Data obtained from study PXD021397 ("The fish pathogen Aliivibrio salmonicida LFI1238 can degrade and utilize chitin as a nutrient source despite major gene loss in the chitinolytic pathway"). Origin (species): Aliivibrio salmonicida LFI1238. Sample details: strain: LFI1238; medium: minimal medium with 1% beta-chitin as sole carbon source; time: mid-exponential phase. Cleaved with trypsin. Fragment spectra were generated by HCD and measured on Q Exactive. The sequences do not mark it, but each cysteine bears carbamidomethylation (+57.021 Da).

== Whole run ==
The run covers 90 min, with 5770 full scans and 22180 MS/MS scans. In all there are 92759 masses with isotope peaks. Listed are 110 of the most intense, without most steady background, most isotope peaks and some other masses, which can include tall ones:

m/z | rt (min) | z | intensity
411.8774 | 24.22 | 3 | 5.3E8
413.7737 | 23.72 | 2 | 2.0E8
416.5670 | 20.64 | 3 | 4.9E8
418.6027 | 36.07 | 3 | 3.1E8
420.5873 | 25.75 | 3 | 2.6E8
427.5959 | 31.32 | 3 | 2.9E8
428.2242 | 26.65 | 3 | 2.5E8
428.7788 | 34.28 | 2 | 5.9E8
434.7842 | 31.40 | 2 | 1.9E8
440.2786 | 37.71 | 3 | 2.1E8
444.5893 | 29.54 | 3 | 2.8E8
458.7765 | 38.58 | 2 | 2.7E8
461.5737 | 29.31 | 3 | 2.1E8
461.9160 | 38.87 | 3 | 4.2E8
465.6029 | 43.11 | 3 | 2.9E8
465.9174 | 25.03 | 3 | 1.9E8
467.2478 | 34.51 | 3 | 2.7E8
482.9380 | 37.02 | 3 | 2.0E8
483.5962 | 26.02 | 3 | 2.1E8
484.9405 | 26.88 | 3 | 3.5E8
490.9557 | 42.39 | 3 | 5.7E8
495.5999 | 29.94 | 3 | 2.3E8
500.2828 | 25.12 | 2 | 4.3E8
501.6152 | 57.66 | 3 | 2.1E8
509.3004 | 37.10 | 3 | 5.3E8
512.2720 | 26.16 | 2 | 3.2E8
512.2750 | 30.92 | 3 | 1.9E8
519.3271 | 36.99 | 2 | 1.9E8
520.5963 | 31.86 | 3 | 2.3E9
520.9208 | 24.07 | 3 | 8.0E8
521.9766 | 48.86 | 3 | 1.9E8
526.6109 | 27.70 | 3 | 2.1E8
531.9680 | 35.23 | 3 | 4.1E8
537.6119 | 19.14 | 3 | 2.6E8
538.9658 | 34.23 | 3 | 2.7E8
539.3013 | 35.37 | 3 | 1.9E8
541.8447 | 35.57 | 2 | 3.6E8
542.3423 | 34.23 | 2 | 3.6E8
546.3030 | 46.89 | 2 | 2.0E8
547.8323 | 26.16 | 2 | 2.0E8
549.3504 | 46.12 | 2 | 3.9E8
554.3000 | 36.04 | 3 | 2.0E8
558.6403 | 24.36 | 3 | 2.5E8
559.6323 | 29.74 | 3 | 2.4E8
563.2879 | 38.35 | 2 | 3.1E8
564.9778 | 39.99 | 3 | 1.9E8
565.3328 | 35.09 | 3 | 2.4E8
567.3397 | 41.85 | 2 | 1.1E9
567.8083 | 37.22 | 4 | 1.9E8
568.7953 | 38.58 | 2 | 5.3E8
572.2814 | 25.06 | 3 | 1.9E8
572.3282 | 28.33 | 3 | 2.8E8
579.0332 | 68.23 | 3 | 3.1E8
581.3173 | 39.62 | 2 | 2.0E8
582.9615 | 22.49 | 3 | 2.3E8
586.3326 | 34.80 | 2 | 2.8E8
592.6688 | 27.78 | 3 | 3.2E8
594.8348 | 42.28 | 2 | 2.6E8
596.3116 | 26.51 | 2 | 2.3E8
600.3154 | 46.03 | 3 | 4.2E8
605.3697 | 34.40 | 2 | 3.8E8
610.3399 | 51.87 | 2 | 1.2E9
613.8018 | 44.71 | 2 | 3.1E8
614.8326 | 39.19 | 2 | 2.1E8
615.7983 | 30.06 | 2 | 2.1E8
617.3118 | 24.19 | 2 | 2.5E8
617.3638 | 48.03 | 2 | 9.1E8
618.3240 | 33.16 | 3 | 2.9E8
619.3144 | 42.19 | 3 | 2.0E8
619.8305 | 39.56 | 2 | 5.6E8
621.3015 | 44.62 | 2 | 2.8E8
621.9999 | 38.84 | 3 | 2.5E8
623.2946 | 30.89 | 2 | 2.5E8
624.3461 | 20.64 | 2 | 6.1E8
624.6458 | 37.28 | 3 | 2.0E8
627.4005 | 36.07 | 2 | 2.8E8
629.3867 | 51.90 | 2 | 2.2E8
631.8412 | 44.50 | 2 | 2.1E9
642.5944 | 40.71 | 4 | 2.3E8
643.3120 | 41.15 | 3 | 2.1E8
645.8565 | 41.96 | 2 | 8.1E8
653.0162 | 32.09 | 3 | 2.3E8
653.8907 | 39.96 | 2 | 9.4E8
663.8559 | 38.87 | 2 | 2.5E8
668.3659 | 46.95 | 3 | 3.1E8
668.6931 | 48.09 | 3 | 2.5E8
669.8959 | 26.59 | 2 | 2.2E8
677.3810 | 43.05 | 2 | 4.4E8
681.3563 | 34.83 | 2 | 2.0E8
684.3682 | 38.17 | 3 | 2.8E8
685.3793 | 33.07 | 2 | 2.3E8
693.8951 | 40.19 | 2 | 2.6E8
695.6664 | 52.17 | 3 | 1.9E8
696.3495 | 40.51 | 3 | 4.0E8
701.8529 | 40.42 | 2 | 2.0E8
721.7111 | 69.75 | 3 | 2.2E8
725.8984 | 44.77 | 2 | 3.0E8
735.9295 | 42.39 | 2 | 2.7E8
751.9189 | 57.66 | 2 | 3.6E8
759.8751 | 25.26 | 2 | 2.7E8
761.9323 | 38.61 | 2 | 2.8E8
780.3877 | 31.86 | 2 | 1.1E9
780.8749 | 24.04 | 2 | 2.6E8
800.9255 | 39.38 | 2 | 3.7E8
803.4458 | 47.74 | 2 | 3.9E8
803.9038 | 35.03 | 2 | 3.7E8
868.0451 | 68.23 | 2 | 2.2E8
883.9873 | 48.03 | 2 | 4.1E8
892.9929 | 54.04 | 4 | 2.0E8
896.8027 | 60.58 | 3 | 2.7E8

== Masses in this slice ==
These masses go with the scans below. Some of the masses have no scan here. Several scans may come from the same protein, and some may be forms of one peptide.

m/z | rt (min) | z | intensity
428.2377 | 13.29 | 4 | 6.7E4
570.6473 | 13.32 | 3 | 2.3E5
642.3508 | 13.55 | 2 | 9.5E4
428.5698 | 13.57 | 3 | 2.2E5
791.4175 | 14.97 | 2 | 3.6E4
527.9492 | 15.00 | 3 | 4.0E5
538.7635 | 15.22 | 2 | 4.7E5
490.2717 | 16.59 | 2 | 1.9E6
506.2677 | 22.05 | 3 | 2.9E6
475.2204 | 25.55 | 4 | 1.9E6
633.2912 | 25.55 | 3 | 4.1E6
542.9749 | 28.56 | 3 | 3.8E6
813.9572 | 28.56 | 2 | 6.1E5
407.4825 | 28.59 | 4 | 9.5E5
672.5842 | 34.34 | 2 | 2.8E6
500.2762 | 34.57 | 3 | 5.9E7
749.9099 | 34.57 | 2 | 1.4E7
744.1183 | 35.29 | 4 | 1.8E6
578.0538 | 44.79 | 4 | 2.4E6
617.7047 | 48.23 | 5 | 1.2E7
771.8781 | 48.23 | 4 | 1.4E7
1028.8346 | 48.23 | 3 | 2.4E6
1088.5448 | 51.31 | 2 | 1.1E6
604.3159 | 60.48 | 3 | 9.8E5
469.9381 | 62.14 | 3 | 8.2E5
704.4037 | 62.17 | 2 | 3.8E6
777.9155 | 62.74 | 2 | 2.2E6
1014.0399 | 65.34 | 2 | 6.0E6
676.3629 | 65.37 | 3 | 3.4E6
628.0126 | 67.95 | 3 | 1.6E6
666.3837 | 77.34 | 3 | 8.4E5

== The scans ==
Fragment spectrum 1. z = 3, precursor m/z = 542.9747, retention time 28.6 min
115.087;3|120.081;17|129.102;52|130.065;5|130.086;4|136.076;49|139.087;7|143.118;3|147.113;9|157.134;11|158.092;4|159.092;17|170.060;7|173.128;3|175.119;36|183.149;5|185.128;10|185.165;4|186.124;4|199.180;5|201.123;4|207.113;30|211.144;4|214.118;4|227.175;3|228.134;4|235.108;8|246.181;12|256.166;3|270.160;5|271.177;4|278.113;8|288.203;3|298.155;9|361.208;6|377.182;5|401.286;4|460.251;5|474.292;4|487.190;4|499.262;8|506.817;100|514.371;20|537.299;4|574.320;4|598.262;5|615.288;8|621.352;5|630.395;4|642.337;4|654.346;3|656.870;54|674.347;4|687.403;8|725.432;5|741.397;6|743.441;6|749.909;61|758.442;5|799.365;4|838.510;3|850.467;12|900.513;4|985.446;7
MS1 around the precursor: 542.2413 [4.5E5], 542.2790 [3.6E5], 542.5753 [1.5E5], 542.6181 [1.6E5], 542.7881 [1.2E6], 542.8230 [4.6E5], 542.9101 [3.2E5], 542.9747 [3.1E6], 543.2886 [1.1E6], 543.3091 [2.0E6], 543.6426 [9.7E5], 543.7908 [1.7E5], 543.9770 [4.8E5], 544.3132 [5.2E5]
Putative IDs:
- KWANDIRNDLLIR (confidence 99%)
Protein: Lipoprotein (VSAL_II0370, B6EQZ4)
Assignments: 158.092: b2²⁺, 159.092: Imm-W, 175.119: y1, 199.180: int LL-CO, 227.175: int LL, 271.177: y2-NH3, 288.203: y2, 298.155: b2-NH3, 401.286: y3, 487.190: int WAND, 499.262: int NDIR, 506.817: y8²⁺, 514.371: y4, 537.299: p-NH3³⁺, 598.262: b5-NH3, 615.288: b5, 621.352: y10²⁺, 656.870: y11²⁺, 725.432: y6-H2O, 741.397: y12-NH3²⁺, 743.441: y6, 749.909: y12²⁺

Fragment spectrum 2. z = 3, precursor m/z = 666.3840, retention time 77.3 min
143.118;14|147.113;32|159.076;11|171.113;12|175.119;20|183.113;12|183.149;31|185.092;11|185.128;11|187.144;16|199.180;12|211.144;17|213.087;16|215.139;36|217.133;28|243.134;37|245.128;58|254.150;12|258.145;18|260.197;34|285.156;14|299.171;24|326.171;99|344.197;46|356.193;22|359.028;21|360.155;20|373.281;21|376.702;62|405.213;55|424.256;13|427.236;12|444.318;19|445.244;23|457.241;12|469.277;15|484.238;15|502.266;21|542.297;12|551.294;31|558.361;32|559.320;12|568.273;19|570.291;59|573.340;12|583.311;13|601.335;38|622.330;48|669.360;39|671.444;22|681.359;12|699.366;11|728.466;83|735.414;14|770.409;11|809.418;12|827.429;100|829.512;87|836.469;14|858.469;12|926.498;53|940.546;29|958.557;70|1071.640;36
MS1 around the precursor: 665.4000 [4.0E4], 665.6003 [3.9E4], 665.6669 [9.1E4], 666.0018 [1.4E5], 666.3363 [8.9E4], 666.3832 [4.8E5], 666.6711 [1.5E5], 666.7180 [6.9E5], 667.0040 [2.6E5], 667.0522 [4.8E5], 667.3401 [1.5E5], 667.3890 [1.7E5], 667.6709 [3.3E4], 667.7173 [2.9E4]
Putative IDs:
- PLDPFVTGVIETGLNALLK (confidence 99%)
Protein: Ubiquinone biosynthesis accessory factor UbiJ (ubiJ, B6EHA5)
Assignments: 143.118: int GL-CO, 147.113: y1, 159.076: int TG, 171.113: int GL, 183.149: a2, 185.092: int DP-CO, 185.128: int AL, 187.144: y3²⁺, 211.144: b2, 213.087: int DP, 215.139: int IE-CO, 217.133: int PF-CO, 243.134: int IE, 245.128: int PF, 258.145: int VTG, 260.197: y2, 285.156: int GLN, 299.171: int LNA, 326.171: b3, 344.197: int PFV, 356.193: int GLNA, 360.155: int DPF, 373.281: y3, 405.213: b4-H2O, 444.318: y4, 445.244: int PFVT, 502.266: int PFVTG, 542.297: a5, 558.361: y5, 570.291: b5, 601.335: int PFVTGV, 669.360: b6, 671.444: y6, 728.466: y7, 770.409: b7, 809.418: b8-H2O, 827.429: b8, 829.512: y8, 926.498: b9, 940.546: y9-H2O, 958.557: y9, 1071.640: y10

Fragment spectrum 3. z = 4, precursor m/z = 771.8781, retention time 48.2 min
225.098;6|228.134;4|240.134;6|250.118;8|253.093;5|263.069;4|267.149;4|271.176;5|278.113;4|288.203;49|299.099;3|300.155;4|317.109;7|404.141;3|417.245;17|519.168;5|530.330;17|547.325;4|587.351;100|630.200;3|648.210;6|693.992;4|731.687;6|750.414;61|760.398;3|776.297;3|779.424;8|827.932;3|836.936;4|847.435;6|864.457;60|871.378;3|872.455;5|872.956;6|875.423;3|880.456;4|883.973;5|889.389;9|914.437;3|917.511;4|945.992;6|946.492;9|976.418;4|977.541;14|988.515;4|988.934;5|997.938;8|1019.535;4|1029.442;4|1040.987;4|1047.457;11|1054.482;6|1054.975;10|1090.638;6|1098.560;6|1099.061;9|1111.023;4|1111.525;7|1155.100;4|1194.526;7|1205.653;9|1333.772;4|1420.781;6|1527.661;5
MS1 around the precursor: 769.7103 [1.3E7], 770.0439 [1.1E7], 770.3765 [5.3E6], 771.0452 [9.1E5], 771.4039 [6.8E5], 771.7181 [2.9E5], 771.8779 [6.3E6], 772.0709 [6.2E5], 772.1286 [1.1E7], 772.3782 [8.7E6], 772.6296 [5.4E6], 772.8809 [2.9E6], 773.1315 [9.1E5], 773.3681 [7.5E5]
Putative IDs:
- SDNSDEKLSAFFADHSKDILNYGLEIR (confidence 99%)
Protein: Lipoprotein (VSAL_II0370, B6EQZ4)
Assignments: 225.098: int HS, 228.134: int LN, 250.118: int NY-CO, 253.093: int DH, 271.176: y2-NH3, 278.113: int NY, 288.203: y2, 299.099: b3-H2O, 300.155: int GLE, 317.109: b3, 404.141: b4, 417.245: y3, 519.168: b5, 530.330: y4, 587.351: y5, 630.200: b6-H2O, 648.210: b6, 750.414: y6, 779.424: y13²⁺, 827.932: y14-H2O²⁺, 836.936: y14²⁺, 847.435: y7-NH3, 864.457: y7, 871.378: b8-H2O, 872.455: y15²⁺, 872.956: y15²⁺ isotope, 889.389: b8, 945.992: y16²⁺, 946.492: y16²⁺ isotope, 976.418: b9, 977.541: y8, 988.934: b18-H2O²⁺, 997.938: b18²⁺, 1029.442: b10-H2O, 1047.457: b10, 1054.482: b19²⁺, 1054.975: b19²⁺ isotope, 1098.560: y19²⁺, 1099.061: y19²⁺ isotope, 1111.023: b20²⁺, 1111.525: b20²⁺ isotope, 1155.100: y20²⁺, 1194.526: b11, 1205.653: y10, 1420.781: y12, 1527.661: b14

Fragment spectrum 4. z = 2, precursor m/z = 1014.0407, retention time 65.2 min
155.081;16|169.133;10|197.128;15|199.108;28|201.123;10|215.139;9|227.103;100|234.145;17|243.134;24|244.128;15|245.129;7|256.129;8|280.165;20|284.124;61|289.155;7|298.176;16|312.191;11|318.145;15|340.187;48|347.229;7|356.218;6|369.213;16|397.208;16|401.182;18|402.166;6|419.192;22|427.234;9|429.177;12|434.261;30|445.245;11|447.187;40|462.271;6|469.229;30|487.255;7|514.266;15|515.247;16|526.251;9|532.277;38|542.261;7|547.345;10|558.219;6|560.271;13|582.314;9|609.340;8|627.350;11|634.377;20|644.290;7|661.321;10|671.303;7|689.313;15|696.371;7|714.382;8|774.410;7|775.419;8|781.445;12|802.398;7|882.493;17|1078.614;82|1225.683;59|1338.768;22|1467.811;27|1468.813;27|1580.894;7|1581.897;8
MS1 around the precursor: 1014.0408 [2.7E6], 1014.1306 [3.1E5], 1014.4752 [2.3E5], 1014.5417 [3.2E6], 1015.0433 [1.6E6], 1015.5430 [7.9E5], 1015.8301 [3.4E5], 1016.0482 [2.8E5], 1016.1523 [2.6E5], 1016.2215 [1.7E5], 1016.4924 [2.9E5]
Putative IDs:
- YGPEIEIFPVTFSISLSK (confidence 99%)
Protein: Lipoprotein (VSAL_II0370, B6EQZ4)
Assignments: 234.145: y2, 280.165: int PVT-H2O, 284.124: int GPE, 298.176: int PVT, 318.145: b3, 340.187: int PEI, 347.229: y3, 356.218: int IEI, 397.208: int GPEI, 419.192: a4, 429.177: b4-H2O, 434.261: y4, 445.245: int FPVT, 447.187: b4, 469.229: int PEIE, 487.255: int EIFP, 532.277: a5, 542.261: b5-H2O, 547.345: y5, 560.271: b5, 582.314: int PEIEI, 634.377: y6, 661.321: a6, 671.303: b6-H2O, 689.313: b6, 781.445: y7, 802.398: b7, 882.493: y8, 1078.614: y10, 1225.683: y11, 1338.768: y12, 1467.811: y13, 1468.813: y13 isotope, 1580.894: y14, 1581.897: y14 isotope

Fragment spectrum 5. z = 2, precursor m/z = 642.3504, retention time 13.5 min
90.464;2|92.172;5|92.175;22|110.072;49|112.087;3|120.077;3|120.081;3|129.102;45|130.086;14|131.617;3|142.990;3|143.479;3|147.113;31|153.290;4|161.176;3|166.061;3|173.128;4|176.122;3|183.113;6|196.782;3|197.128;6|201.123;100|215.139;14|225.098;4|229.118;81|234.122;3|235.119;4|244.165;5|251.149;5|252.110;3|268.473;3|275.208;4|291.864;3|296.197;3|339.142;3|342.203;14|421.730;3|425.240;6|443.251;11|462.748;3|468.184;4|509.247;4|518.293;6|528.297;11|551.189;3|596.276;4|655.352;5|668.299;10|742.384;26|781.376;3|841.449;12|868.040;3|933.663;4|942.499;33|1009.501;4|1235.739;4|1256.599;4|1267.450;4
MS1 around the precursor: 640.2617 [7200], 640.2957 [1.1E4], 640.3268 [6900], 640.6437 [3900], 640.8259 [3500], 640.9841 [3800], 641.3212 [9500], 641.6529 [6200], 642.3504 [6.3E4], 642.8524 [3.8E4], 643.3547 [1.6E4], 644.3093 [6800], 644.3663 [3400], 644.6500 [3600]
Putative IDs:
- DLITVSHNEKK (confidence 99%)
Protein: Lipoprotein (VSAL_II0370, B6EQZ4)
Assignments: 110.072: Imm-H, 129.102: y1-H2O, 130.086: y1-NH3, 147.113: y1, 197.128: int IT-H2O, 201.123: a2, 215.139: int IT, 225.098: int SH, 229.118: b2, 252.110: int HN, 275.208: y2, 339.142: int SHN, 342.203: b3, 425.240: b4-H2O, 443.251: b4, 462.748: y8-H2O²⁺, 468.184: int SHNE, 509.247: int HNEK, 518.293: y4, 528.297: y9²⁺, 655.352: y5, 742.384: y6, 841.449: y7, 942.499: y8, 1009.501: b9

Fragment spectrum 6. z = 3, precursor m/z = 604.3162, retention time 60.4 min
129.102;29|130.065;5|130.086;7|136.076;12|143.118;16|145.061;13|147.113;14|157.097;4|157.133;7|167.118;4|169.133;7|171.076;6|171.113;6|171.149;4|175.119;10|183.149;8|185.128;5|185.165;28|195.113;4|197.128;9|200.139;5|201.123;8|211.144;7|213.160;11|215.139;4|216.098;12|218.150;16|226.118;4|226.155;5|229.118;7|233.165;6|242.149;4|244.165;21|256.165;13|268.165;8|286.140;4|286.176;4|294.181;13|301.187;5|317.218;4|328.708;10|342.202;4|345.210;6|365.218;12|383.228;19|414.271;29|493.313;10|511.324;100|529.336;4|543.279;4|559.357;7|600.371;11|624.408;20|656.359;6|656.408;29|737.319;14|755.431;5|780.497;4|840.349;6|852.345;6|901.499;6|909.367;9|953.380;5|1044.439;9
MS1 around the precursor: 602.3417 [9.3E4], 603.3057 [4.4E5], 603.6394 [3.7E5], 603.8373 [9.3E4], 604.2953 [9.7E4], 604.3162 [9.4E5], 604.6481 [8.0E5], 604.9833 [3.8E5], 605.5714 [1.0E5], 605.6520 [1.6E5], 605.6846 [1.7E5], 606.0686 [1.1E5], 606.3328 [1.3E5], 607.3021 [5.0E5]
Putative IDs: no peptide assigned

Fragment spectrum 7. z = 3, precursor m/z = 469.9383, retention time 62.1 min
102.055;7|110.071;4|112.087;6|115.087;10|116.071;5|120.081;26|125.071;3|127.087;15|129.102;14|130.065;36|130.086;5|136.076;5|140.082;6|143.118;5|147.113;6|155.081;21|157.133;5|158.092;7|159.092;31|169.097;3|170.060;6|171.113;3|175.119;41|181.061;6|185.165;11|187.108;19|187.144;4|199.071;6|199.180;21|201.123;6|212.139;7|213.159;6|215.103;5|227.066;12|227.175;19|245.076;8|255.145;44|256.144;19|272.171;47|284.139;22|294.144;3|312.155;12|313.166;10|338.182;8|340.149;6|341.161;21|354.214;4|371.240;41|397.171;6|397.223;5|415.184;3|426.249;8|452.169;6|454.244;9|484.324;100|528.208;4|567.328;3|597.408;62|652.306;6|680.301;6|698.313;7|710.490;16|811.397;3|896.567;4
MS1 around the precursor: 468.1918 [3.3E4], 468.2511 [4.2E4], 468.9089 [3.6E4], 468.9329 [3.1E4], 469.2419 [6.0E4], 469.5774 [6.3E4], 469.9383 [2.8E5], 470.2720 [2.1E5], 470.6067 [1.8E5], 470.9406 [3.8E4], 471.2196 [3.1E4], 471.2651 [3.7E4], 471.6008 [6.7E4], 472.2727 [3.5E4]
Putative IDs:
- EDIGPWLILVPR (confidence 99%)
Protein: HIT domain-containing protein (VSAL_I2174, B6EII9)
Assignments: 102.055: a1, 112.087: Imm-R-NH3, 127.087: int GP-CO, 143.118: int IG-CO, 155.081: int GP, 158.092: y1-NH3, 159.092: Imm-W, 171.113: int IG, 175.119: y1, 185.165: int LV-CO, 199.180: int LI-CO, 213.159: int LV, 227.066: b2-H2O, 227.175: int LI, 245.076: b2, 255.145: y2-NH3, 256.144: int PW-CO, 272.171: y2, 284.139: int PW, 340.149: b3-H2O, 341.161: int GPW, 354.214: y3-NH3, 371.240: y3, 397.171: b4-H2O, 397.223: int PWL, 415.184: b4, 454.244: int IGPW, 484.324: y4, 597.408: y5, 680.301: b6-H2O, 698.313: b6, 710.490: y6, 811.397: b7, 896.567: y7

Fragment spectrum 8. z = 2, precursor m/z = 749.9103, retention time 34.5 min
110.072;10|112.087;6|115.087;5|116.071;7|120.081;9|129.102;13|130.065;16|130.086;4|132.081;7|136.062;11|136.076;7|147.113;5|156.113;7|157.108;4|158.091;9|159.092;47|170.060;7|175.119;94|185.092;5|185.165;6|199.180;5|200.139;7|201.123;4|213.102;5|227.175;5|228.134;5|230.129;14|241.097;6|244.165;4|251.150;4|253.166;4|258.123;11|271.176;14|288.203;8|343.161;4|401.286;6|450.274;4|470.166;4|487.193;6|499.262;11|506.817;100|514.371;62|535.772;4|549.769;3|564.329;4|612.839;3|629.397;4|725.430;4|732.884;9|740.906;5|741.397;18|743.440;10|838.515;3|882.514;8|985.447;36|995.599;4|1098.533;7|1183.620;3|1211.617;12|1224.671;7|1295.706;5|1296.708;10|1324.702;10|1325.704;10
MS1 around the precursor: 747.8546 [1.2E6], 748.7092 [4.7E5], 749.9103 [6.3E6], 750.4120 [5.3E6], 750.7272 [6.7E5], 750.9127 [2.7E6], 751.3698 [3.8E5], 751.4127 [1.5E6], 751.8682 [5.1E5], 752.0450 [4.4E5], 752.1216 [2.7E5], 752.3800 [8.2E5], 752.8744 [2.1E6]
Relative to scan 1, this peptide measures about 128.10 Da lighter. Shared peaks include scan 1's y1, y2, y3, y4, y6 and y8²⁺. Moved by the same mass: scan 1's b5 to 487.193 (b4 here).
Putative IDs:
- WANDIRNDLLIR (confidence 99%)
Protein: Lipoprotein (VSAL_II0370, B6EQZ4)
Assignments: 112.087: Imm-R-NH3, 157.108: y1-H2O, 158.091: y1-NH3, 159.092: Imm-W, 175.119: y1, 199.180: int LL-CO, 227.175: int LL, 230.129: a2, 258.123: b2, 271.176: y2-NH3, 288.203: y2, 343.161: int NDI, 401.286: y3, 450.274: y7²⁺, 470.166: b4-NH3, 487.193: b4, 499.262: int NDIR, 506.817: y8²⁺, 514.371: y4, 549.769: b9²⁺, 564.329: y9²⁺, 612.839: y10-NH3²⁺, 629.397: y5, 725.430: y6-H2O, 740.906: p-H2O²⁺, 741.397: p-NH3²⁺, 743.440: y6, 882.514: y7-NH3, 985.447: b8, 995.599: y8-NH3, 1098.533: b9, 1183.620: a10, 1211.617: b10, 1224.671: y10-NH3, 1295.706: y11-NH3, 1296.708: a11, 1324.702: b11, 1325.704: b11 isotope

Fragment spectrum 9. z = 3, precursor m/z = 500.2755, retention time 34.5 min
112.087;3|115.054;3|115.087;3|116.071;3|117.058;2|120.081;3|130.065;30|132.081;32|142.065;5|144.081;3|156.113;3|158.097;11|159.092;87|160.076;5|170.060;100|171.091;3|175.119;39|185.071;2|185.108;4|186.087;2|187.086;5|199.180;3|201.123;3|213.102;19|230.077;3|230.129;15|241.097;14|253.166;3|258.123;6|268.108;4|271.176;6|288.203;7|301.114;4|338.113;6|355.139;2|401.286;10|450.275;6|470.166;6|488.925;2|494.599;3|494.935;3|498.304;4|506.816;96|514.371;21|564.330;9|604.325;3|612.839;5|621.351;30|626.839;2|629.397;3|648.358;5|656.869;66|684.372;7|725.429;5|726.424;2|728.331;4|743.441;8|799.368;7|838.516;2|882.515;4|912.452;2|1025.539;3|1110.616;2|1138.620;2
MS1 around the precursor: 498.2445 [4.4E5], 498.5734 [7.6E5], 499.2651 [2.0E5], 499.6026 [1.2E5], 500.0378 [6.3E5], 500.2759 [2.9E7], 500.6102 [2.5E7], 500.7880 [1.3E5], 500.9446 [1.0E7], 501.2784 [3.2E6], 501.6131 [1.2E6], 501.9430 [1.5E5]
The same neutral mass as scan 8, at another charge and at about the same time. Shared peaks include that scan's y2, y3, y4, y5, y6, y7²⁺, y8²⁺ and y9²⁺.
Putative IDs:
- WANDIRNDLLIR (confidence 99%)
Protein: Lipoprotein (VSAL_II0370, B6EQZ4)
Assignments: 112.087: Imm-R-NH3, 159.092: Imm-W, 175.119: y1, 186.087: int AN, 230.077: int ND, 230.129: a2, 258.123: b2, 271.176: y2-NH3, 288.203: y2, 301.114: int AND, 355.139: b3-NH3, 401.286: y3, 450.275: y7²⁺, 470.166: b4-NH3, 494.599: p-NH3³⁺, 494.935: p-NH3³⁺ isotope, 498.304: y8-NH3²⁺, 506.816: y8²⁺, 514.371: y4, 564.330: y9²⁺, 612.839: y10-NH3²⁺, 621.351: y10²⁺, 629.397: y5, 648.358: y11-NH3²⁺, 656.869: y11²⁺, 725.429: y6-H2O, 743.441: y6, 882.515: y7-NH3, 1110.616: y9-NH3

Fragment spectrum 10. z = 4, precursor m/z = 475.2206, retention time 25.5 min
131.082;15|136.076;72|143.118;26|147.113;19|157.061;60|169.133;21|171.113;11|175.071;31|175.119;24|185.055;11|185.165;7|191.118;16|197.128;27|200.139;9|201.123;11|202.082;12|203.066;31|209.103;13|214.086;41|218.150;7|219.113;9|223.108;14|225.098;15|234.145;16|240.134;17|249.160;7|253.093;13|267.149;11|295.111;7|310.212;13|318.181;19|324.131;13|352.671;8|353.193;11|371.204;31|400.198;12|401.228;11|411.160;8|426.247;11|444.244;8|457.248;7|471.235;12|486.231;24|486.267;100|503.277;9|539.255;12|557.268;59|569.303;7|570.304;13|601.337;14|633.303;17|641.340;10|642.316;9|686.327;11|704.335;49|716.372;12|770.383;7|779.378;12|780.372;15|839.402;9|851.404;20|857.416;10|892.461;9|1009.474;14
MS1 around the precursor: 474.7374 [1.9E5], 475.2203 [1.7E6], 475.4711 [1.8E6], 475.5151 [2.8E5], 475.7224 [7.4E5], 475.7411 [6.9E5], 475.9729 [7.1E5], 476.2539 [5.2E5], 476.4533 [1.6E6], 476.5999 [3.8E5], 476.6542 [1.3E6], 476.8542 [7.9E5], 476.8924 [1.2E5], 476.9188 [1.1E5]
Putative IDs:
- SDNSDEKLSAFFADHSK (confidence 99%)
Protein: Lipoprotein (VSAL_II0370, B6EQZ4)
Assignments: 147.113: y1, 175.071: a2, 185.055: b2-H2O, 203.066: b2, 234.145: y2, 324.131: int ADH, 352.671: y6²⁺, 353.193: y3-H2O, 371.204: y3, 411.160: int ADHS, 486.231: y4, 539.255: y5-H2O, 557.268: y5, 686.327: y6-H2O, 704.335: y6, 839.402: y15-H2O²⁺, 851.404: y7, 1009.474: y9

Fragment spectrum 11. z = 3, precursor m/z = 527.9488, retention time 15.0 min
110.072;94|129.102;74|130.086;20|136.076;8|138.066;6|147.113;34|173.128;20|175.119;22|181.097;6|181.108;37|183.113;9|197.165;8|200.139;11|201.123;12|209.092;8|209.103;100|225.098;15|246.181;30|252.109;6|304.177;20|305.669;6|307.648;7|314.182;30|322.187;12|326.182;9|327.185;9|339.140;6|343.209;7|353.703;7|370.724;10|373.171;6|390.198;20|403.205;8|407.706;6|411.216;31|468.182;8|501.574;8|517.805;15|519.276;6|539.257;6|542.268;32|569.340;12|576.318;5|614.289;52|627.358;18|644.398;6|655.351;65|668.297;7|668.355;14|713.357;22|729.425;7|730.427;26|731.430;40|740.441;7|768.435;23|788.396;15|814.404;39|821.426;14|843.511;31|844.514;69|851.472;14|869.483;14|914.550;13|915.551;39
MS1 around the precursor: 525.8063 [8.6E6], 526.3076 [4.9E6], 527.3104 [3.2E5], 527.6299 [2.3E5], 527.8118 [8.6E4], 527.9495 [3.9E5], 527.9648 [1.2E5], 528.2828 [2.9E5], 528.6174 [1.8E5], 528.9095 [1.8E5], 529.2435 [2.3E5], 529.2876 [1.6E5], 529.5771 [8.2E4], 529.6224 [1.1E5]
Putative IDs:
- GVNRDLITVSHNEK (confidence 99%)
Protein: Lipoprotein (VSAL_II0370, B6EQZ4)
Assignments: 110.072: Imm-H, 129.102: a2, 130.086: y1-NH3, 147.113: y1, 307.648: y5²⁺, 339.140: int SHN, 373.171: y3-NH3, 390.198: y3, 407.706: y7²⁺, 468.182: int SHNE, 542.268: b5, 614.289: y5, 627.358: a6, 655.351: b6, 713.357: y6, 740.441: a7, 768.435: b7, 814.404: y7, 851.472: b8-H2O, 869.483: b8

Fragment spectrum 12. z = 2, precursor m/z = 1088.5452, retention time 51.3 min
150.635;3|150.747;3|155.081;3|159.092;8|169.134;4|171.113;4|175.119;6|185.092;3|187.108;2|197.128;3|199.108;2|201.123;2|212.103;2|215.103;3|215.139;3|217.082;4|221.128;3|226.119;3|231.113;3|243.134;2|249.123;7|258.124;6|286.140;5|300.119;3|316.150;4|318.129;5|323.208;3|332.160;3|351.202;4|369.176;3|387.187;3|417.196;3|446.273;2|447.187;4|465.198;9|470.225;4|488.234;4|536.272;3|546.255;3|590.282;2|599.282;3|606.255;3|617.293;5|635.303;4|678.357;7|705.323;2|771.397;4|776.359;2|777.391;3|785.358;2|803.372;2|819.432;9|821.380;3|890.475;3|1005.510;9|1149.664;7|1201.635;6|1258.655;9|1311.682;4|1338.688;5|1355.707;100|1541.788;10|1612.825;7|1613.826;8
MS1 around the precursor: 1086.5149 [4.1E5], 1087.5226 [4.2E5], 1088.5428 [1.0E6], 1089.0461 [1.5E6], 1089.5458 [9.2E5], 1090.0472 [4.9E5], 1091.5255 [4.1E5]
Putative IDs:
- FTTDVAWPGPVWGNTTGTIR (confidence 99%)
Protein: HIT domain-containing protein (VSAL_I2174, B6EII9)
Assignments: 155.081: int PG, 159.092: Imm-W, 169.134: int PV-CO, 171.113: int VA, 175.119: y1, 187.108: int DV-CO, 197.128: int PV, 215.103: int DV, 215.139: int TI, 217.082: int TD, 221.128: a2, 231.113: b2-H2O, 249.123: b2, 258.124: int AW, 286.140: int DVA, 300.119: int TTD-H2O, 316.150: int TDV, 318.129: int TTD, 332.160: b3-H2O, 351.202: int PGPV, 387.187: int TDVA, 417.196: int TTDV, 446.273: y4, 447.187: b4-H2O, 465.198: b4, 546.255: b5-H2O, 617.293: b6-H2O, 635.303: b6, 678.357: y13²⁺, 771.397: y14²⁺, 803.372: b7-H2O, 819.432: y8, 821.380: b7, 1005.510: y9, 1201.635: y11, 1258.655: y12, 1338.688: y13-NH3, 1355.707: y13, 1541.788: y14, 1612.825: y15, 1613.826: y15 isotope

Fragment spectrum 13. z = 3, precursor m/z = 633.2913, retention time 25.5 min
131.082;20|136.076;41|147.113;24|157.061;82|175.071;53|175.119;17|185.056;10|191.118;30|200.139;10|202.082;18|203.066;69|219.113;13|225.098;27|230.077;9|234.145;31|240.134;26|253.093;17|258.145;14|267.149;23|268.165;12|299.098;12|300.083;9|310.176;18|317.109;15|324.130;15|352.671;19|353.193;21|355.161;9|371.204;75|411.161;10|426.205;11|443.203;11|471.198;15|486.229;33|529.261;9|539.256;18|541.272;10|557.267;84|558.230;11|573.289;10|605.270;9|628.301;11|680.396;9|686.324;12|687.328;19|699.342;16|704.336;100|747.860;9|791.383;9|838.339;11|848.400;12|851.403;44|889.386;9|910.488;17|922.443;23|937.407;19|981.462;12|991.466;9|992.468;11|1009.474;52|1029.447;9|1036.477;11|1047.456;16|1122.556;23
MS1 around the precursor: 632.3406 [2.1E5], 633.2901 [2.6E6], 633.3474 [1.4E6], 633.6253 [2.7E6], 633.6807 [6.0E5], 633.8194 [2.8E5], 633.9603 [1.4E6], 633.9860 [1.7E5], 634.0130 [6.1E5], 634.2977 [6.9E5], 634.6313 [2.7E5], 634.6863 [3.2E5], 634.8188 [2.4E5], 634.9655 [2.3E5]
The same neutral mass as scan 10, at another charge and at about the same time. Recurring here: that scan's y2, y3, y4, y5, y6, y6²⁺, y7 and y9.
Putative IDs:
- SDNSDEKLSAFFADHSK (confidence 99%)
Protein: Lipoprotein (VSAL_II0370, B6EQZ4)
Assignments: 147.113: y1, 175.071: a2, 185.056: b2-H2O, 191.118: int AF-CO, 202.082: int NS, 203.066: b2, 219.113: int AF, 225.098: int HS, 230.077: int DN, 234.145: y2, 240.134: int EK-H2O, 253.093: int DH, 258.145: int EK, 299.098: b3-H2O, 300.083: b3-NH3, 317.109: b3, 324.130: int ADH, 352.671: y6²⁺, 353.193: y3-H2O, 371.204: y3, 411.161: int ADHS, 426.205: y7²⁺, 471.198: int FADH, 486.229: y4, 539.256: y5-H2O, 557.267: y5, 686.324: y6-H2O, 704.336: y6, 747.860: y13²⁺, 791.383: y14²⁺, 848.400: y15²⁺, 851.403: y7, 889.386: b8, 922.443: y8, 991.466: y9-H2O, 992.468: y9-H2O isotope, 1009.474: y9, 1029.447: b10-H2O, 1047.456: b10, 1122.556: y10

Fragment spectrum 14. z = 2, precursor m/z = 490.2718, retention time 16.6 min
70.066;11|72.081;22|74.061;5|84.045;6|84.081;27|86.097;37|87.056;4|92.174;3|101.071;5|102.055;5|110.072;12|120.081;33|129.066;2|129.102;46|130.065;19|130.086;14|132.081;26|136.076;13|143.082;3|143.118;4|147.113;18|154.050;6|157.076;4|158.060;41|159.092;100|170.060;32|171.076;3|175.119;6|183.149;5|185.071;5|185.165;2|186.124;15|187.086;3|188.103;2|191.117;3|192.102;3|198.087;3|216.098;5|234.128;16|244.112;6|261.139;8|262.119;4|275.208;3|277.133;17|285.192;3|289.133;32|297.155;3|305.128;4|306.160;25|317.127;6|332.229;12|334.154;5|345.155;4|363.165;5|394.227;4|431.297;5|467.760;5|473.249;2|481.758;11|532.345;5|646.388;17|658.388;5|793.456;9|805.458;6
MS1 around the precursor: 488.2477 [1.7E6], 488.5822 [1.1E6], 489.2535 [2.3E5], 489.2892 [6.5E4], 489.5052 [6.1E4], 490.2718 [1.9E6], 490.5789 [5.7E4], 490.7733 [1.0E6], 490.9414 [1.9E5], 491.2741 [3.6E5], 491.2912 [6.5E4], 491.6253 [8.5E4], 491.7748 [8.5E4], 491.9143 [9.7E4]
Putative IDs:
- WFNTVGKK (confidence 99%)
Protein: Lipoprotein (VSAL_II0370, B6EQZ4)
Assignments: 72.081: Imm-V, 74.061: Imm-T, 84.081: Imm-K-NH3, 87.056: Imm-N, 120.081: Imm-F, 129.102: y1-H2O, 130.086: y1-NH3, 147.113: y1, 159.092: Imm-W, 275.208: y2, 285.192: int VGK, 306.160: a2, 332.229: y3, 334.154: b2, 345.155: int FNT-H2O, 363.165: int FNT, 431.297: y4, 481.758: p-NH3²⁺, 532.345: y5, 646.388: y6, 793.456: y7

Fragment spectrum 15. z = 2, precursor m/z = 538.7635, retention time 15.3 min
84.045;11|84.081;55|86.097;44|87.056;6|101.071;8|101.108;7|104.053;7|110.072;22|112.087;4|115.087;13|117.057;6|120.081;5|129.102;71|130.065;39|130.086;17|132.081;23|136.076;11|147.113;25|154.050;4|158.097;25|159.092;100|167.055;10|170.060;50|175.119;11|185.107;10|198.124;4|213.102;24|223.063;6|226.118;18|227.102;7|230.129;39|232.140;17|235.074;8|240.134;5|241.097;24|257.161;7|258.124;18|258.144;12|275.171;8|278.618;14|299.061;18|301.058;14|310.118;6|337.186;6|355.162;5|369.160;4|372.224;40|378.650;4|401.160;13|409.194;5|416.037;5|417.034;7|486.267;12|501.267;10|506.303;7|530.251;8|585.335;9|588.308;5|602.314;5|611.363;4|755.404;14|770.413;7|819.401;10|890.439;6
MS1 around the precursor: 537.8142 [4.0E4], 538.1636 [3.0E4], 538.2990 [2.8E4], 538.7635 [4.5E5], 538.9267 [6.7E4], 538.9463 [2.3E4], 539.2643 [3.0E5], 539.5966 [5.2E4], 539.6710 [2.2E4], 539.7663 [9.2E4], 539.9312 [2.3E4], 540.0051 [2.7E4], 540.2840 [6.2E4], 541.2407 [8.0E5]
Putative IDs:
- WASM(+15.99)VNPQK (confidence 99%)
Protein: Lipoprotein (VSAL_II0370, B6EQZ4)
Assignments: 84.045: Imm-Q-NH3, 84.081: Imm-K-NH3, 87.056: Imm-N, 101.071: Imm-Q, 101.108: Imm-K, 104.053: Imm-M, 129.102: y1-H2O, 130.086: y1-NH3, 147.113: y1, 159.092: Imm-W, 230.129: a2, 257.161: y2-H2O, 258.124: b2, 258.144: y2-NH3, 275.171: y2, 372.224: y3, 486.267: y4, 530.251: p-NH3²⁺, 585.335: y5, 755.404: y7-CH4SO, 819.401: y7, 890.439: y8

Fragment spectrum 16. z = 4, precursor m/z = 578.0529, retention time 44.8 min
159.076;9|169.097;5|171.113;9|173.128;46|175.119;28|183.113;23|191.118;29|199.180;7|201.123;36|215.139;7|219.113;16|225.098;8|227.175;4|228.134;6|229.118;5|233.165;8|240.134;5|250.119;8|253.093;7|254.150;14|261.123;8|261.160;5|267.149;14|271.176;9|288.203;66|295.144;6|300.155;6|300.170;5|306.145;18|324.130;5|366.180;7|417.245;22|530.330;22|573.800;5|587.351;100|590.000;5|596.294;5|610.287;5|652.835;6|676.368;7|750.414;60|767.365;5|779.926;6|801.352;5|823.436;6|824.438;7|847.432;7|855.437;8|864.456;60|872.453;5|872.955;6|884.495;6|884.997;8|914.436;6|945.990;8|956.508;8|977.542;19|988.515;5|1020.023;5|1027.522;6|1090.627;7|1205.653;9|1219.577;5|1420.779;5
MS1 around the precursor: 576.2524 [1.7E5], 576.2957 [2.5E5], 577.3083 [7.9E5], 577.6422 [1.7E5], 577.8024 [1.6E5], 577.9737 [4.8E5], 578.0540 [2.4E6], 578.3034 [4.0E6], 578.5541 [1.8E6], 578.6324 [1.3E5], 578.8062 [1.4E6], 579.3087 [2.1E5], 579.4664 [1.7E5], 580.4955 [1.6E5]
Against scan 3, this peptide measures about 775.30 Da lighter. The peaks in common include scan 3's y5, y6, y7, y8, y10, y12, y15²⁺ and y16²⁺. Shifted by that mass, divided by the ion's charge: scan 3's b9 to 201.123 (b2 here), b18²⁺ to 610.287 (b11²⁺ here).
Putative IDs:
- LSAFFADHSKDILNYGLEIR (confidence 99%)
Protein: Lipoprotein (VSAL_II0370, B6EQZ4)
Assignments: 159.076: int SA, 171.113: int GL, 173.128: a2, 175.119: y1, 183.113: b2-H2O, 191.118: int AF-CO, 199.180: int IL-CO, 201.123: b2, 219.113: int AF, 225.098: int HS, 227.175: int IL, 228.134: int LN, 229.118: int DI, 253.093: int DH, 254.150: b3-H2O, 267.149: int FF-CO, 271.176: y2-NH3, 288.203: y2, 295.144: int FF, 300.155: int GLE, 306.145: int SAF, 324.130: int ADH, 366.180: int AFF, 417.245: y3, 530.330: y4, 573.800: p-NH3⁴⁺, 587.351: y5, 610.287: b11²⁺, 750.414: y6, 847.432: y7-NH3, 864.456: y7, 872.453: y15²⁺, 872.955: y15²⁺ isotope, 945.990: y16²⁺, 977.542: y8, 1090.627: y9, 1205.653: y10, 1219.577: b11, 1420.779: y12

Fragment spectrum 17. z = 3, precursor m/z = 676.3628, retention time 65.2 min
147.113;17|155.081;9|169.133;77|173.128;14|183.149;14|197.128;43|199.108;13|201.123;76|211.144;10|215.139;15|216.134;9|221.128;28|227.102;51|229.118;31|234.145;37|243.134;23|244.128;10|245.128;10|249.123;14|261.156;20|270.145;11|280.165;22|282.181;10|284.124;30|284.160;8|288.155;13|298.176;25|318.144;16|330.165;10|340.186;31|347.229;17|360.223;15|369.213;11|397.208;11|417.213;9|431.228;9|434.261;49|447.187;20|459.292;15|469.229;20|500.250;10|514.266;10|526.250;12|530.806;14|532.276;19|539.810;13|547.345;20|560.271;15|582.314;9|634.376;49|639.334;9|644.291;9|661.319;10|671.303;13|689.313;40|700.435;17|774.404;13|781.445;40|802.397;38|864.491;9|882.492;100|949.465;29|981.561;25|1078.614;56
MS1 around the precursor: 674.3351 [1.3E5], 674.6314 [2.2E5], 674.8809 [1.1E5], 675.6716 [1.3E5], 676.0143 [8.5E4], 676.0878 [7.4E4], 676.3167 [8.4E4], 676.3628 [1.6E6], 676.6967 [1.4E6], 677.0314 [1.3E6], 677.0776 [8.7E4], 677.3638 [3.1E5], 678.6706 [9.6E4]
The same neutral mass as scan 4, at another charge and at about the same time. Recurring here: scan 4's y2, y3, y4, y5, y6, y7, y8 and y10.
Putative IDs:
- YGPEIEIFPVTFSISLSK (confidence 99%)
Protein: Lipoprotein (VSAL_II0370, B6EQZ4)
Assignments: 147.113: y1, 155.081: int GP, 169.133: int PV-CO, 173.128: int VT-CO, 197.128: int PV, 199.108: int PE-CO, 201.123: int VT, 215.139: int EI-CO, 216.134: y2-H2O, 221.128: int TF-CO, 227.102: int PE, 234.145: y2, 243.134: int EI, 245.128: int FP, 249.123: int TF, 270.145: int SIS-H2O, 280.165: int PVT-H2O, 284.124: int GPE, 288.155: int SIS, 298.176: int PVT, 318.144: b3, 340.186: int PEI, 347.229: y3, 397.208: int GPEI, 434.261: y4, 447.187: b4, 469.229: int PEIE, 530.806: y10-H2O²⁺, 532.276: a5, 539.810: y10²⁺, 547.345: y5, 560.271: b5, 582.314: int PEIEI, 634.376: y6, 661.319: a6, 671.303: b6-H2O, 689.313: b6, 774.404: a7, 781.445: y7, 802.397: b7, 882.492: y8, 949.465: b8, 981.561: y9, 1078.614: y10

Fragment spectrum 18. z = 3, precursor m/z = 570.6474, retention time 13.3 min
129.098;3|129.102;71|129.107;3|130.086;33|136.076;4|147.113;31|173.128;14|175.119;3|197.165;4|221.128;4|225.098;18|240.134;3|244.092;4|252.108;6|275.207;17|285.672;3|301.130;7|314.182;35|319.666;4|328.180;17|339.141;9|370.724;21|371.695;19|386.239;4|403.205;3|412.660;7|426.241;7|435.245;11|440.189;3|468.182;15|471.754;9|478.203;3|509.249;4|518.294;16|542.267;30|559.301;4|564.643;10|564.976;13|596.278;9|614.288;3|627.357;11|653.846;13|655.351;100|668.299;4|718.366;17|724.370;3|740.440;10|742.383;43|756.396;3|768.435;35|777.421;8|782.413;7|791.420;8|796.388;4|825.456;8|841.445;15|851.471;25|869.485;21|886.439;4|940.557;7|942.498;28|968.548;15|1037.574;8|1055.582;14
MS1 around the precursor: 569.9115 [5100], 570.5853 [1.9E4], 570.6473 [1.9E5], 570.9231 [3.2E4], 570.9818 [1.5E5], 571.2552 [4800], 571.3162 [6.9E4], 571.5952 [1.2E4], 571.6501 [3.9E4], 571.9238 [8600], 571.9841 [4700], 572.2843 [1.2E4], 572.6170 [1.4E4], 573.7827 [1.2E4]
Compared with scan 11, the neutral mass is about 128.10 Da heavier. Recurring here: that scan's b5, b6, b7, b8 and y1. Moved by the same mass, divided by the ion's charge: scan 11's y3 to 518.294 (y4 here), y5 to 742.383 (y6 here), y5²⁺ to 371.695 (y6²⁺ here), y6 to 841.445 (y7 here), y7 to 942.498 (y8 here).
Putative IDs:
- GVNRDLITVSHNEKK (confidence 99%)
Protein: Lipoprotein (VSAL_II0370, B6EQZ4)
Assignments: 129.102: a2, 130.086: y1-NH3, 147.113: y1, 225.098: int SH, 244.092: int NE, 252.108: int HN, 275.207: y2, 319.666: b6-NH3²⁺, 328.180: b6²⁺, 339.141: int SHN, 371.695: y6²⁺, 386.239: y3-H2O, 426.241: b8-H2O²⁺, 435.245: b8²⁺, 468.182: int SHNE, 471.754: y8²⁺, 509.249: int HNEK, 518.294: y4, 542.267: b5, 564.643: p-H2O³⁺, 564.976: p-NH3³⁺, 627.357: a6, 653.846: b12²⁺, 655.351: b6, 718.366: b13²⁺, 724.370: y6-H2O, 740.440: a7, 742.383: y6, 768.435: b7, 777.421: y13²⁺, 782.413: b14²⁺, 841.445: y7, 851.471: b8-H2O, 869.485: b8, 940.557: a9, 942.498: y8, 968.548: b9, 1037.574: b10-H2O, 1055.582: b10

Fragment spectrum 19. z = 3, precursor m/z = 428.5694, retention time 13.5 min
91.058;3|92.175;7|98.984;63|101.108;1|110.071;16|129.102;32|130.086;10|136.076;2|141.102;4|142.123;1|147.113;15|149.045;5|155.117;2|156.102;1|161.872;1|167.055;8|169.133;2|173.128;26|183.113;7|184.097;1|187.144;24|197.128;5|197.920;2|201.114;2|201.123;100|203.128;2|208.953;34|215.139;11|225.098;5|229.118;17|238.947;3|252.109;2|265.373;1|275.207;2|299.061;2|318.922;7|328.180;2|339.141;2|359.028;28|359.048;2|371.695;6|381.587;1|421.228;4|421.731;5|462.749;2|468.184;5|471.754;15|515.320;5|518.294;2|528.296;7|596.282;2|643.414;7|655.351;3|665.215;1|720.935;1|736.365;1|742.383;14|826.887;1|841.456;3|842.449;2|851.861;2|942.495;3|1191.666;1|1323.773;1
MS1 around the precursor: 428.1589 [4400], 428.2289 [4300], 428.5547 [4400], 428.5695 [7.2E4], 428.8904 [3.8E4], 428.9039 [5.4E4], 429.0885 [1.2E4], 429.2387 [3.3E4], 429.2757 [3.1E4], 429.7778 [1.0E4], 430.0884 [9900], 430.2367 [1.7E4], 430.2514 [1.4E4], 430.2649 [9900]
Same neutral mass as scan 5, in a different charge state and at about the same time. Shared peaks include scan 5's y1, y2, y4, y5, y6, y7, y8 and y9²⁺.
Putative IDs:
- DLITVSHNEKK (confidence 99%)
Protein: Lipoprotein (VSAL_II0370, B6EQZ4)
Assignments: 101.108: Imm-K, 110.071: Imm-H, 129.102: y1-H2O, 130.086: y1-NH3, 147.113: y1, 201.123: a2, 229.118: b2, 275.207: y2, 328.180: y5²⁺, 339.141: int SHN, 371.695: y6²⁺, 421.228: y7²⁺, 462.749: y8-H2O²⁺, 468.184: int SHNE, 471.754: y8²⁺, 518.294: y4, 528.296: y9²⁺, 655.351: y5, 742.383: y6, 841.456: y7, 942.495: y8

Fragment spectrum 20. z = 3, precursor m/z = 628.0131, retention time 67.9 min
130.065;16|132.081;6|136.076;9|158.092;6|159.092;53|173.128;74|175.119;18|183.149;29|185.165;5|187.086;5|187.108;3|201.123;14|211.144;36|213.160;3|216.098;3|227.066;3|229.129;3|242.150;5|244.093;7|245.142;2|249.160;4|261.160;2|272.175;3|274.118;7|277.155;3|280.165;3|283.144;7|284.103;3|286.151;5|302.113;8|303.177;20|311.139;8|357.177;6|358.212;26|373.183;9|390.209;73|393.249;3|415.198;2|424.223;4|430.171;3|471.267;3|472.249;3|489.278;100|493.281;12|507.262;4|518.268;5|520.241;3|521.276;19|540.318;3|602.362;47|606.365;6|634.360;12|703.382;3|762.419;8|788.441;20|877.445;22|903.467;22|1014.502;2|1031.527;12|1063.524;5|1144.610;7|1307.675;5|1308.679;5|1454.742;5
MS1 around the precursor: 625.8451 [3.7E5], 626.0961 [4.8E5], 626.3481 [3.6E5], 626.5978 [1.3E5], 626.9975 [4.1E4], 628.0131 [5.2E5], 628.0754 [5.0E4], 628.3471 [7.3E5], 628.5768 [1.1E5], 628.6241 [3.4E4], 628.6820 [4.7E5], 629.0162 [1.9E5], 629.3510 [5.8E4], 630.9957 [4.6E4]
Putative IDs: unassigned

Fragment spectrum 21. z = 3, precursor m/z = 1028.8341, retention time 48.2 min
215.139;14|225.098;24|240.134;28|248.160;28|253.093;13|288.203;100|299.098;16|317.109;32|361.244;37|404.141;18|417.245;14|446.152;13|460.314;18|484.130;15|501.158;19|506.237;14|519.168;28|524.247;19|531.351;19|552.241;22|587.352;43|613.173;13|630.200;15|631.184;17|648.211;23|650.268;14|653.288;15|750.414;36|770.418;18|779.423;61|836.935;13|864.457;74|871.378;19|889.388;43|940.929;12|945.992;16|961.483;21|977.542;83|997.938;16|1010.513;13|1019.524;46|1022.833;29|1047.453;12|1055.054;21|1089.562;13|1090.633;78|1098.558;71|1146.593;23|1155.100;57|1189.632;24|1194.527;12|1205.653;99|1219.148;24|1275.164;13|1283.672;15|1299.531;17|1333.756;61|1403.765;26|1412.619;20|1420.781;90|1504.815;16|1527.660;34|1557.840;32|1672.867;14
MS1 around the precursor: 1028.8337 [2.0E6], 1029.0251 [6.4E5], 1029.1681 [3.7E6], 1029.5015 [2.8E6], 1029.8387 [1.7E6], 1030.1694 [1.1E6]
The same neutral mass as scan 3, in a different charge state and at about the same time. Shared peaks include scan 3's y8, y10, y12, y13²⁺, y14²⁺, y16²⁺, y19²⁺ and y20²⁺.
Putative IDs:
- SDNSDEKLSAFFADHSKDILNYGLEIR (confidence 99%)
Protein: Lipoprotein (VSAL_II0370, B6EQZ4)
Assignments: 225.098: int HS, 253.093: int DH, 288.203: y2, 299.098: b3-H2O, 317.109: b3, 404.141: b4, 417.245: y3, 446.152: int NSDE, 501.158: b5-H2O, 519.168: b5, 587.352: y5, 630.200: b6-H2O, 631.184: b6-NH3, 648.211: b6, 750.414: y6, 770.418: y13-H2O²⁺, 779.423: y13²⁺, 836.935: y14²⁺, 864.457: y7, 871.378: b8-H2O, 889.388: b8, 945.992: y16²⁺, 961.483: y25³⁺, 977.542: y8, 997.938: b18²⁺, 1010.513: y17-H2O²⁺, 1019.524: y17²⁺, 1022.833: p-H2O³⁺, 1047.453: b10, 1089.562: y19-H2O²⁺, 1090.633: y9, 1098.558: y19²⁺, 1146.593: y20-NH3²⁺, 1155.100: y20²⁺, 1194.527: b11, 1205.653: y10, 1219.148: y21²⁺, 1275.164: y22-NH3²⁺, 1283.672: y22²⁺, 1333.756: y11, 1403.765: y12-NH3, 1420.781: y12, 1527.660: b14, 1557.840: y13, 1672.867: y14

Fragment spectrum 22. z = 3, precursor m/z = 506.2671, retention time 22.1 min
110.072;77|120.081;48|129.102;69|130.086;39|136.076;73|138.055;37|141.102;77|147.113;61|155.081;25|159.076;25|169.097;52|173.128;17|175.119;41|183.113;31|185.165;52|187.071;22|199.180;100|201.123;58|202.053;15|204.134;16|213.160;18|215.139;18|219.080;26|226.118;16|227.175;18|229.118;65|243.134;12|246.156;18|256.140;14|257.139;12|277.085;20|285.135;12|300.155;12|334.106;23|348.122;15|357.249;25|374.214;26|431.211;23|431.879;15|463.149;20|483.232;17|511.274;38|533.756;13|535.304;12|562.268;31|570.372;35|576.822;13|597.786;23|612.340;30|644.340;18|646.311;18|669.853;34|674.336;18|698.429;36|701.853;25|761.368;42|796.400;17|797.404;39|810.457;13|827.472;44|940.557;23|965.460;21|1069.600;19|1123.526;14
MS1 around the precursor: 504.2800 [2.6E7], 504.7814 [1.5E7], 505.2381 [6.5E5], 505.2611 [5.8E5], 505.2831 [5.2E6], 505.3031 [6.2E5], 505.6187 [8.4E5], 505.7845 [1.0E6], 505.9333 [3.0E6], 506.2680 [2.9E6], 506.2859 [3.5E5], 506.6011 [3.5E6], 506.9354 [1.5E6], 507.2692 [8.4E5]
Putative IDs: unknown
Seems to contain ions of: LIPAGTGFSYHQAR, 3+, precursor 506.60. Ions: 175.119: y1, 227.175: b2, 246.156: y2, 374.214: y3, 511.274: y4, 674.336: y5, 761.368: y6, 965.460: y8, 1123.526: y10

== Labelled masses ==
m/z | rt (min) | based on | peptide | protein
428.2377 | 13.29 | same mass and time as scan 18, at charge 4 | GVNRDLITVSHNEKK | Lipoprotein (B6EQZ4)
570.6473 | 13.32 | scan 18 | GVNRDLITVSHNEKK | Lipoprotein (B6EQZ4)
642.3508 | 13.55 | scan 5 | DLITVSHNEKK | Lipoprotein (B6EQZ4)
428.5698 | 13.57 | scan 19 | DLITVSHNEKK | Lipoprotein (B6EQZ4)
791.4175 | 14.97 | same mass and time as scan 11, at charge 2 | GVNRDLITVSHNEK | Lipoprotein (B6EQZ4)
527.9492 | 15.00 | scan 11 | GVNRDLITVSHNEK | Lipoprotein (B6EQZ4)
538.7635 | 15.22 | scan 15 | WASM(+15.99)VNPQK | Lipoprotein (B6EQZ4)
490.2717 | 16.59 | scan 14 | WFNTVGKK | Lipoprotein (B6EQZ4)
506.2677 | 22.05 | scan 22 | unknown | -
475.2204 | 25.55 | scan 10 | SDNSDEKLSAFFADHSK | Lipoprotein (B6EQZ4)
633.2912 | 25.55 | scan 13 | SDNSDEKLSAFFADHSK | Lipoprotein (B6EQZ4)
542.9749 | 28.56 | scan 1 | KWANDIRNDLLIR | Lipoprotein (B6EQZ4)
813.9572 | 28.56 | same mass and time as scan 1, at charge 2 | KWANDIRNDLLIR | Lipoprotein (B6EQZ4)
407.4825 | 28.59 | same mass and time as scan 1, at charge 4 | KWANDIRNDLLIR | Lipoprotein (B6EQZ4)
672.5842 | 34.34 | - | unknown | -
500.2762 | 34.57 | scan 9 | WANDIRNDLLIR | Lipoprotein (B6EQZ4)
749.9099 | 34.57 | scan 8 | WANDIRNDLLIR | Lipoprotein (B6EQZ4)
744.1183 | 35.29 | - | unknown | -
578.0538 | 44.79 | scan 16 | LSAFFADHSKDILNYGLEIR | Lipoprotein (B6EQZ4)
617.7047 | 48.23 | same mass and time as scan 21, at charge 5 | SDNSDEKLSAFFADHSKDILNYGLEIR | Lipoprotein (B6EQZ4)
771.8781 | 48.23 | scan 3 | SDNSDEKLSAFFADHSKDILNYGLEIR | Lipoprotein (B6EQZ4)
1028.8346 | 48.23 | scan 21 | SDNSDEKLSAFFADHSKDILNYGLEIR | Lipoprotein (B6EQZ4)
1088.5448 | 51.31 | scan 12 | FTTDVAWPGPVWGNTTGTIR | HIT domain-containing protein (B6EII9)
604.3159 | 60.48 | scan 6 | unknown | -
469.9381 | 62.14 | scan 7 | EDIGPWLILVPR | HIT domain-containing protein (B6EII9)
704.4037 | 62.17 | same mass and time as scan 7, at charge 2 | EDIGPWLILVPR | HIT domain-containing protein (B6EII9)
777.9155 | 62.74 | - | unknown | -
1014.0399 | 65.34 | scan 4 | YGPEIEIFPVTFSISLSK | Lipoprotein (B6EQZ4)
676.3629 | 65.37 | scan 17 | YGPEIEIFPVTFSISLSK | Lipoprotein (B6EQZ4)
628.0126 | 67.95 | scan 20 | unknown | -
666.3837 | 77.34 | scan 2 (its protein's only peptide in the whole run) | PLDPFVTGVIETGLNALLK | ubiJ (rests on one peptide)

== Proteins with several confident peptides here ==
- Scans 1, 3, 4, 5, 8, 9, 10, 11, 13, 14, 15, 16, 17, 18, 19 and 21: 11 peptides of Lipoprotein (VSAL_II0370, B6EQZ4). These scans cover residues 26-105 and 147-155 of its 169 residues.
- Scans 7 and 12: 2 peptides of HIT domain-containing protein (VSAL_I2174, B6EII9). These scans cover residues 29-40 and 98-117 of its 141 residues.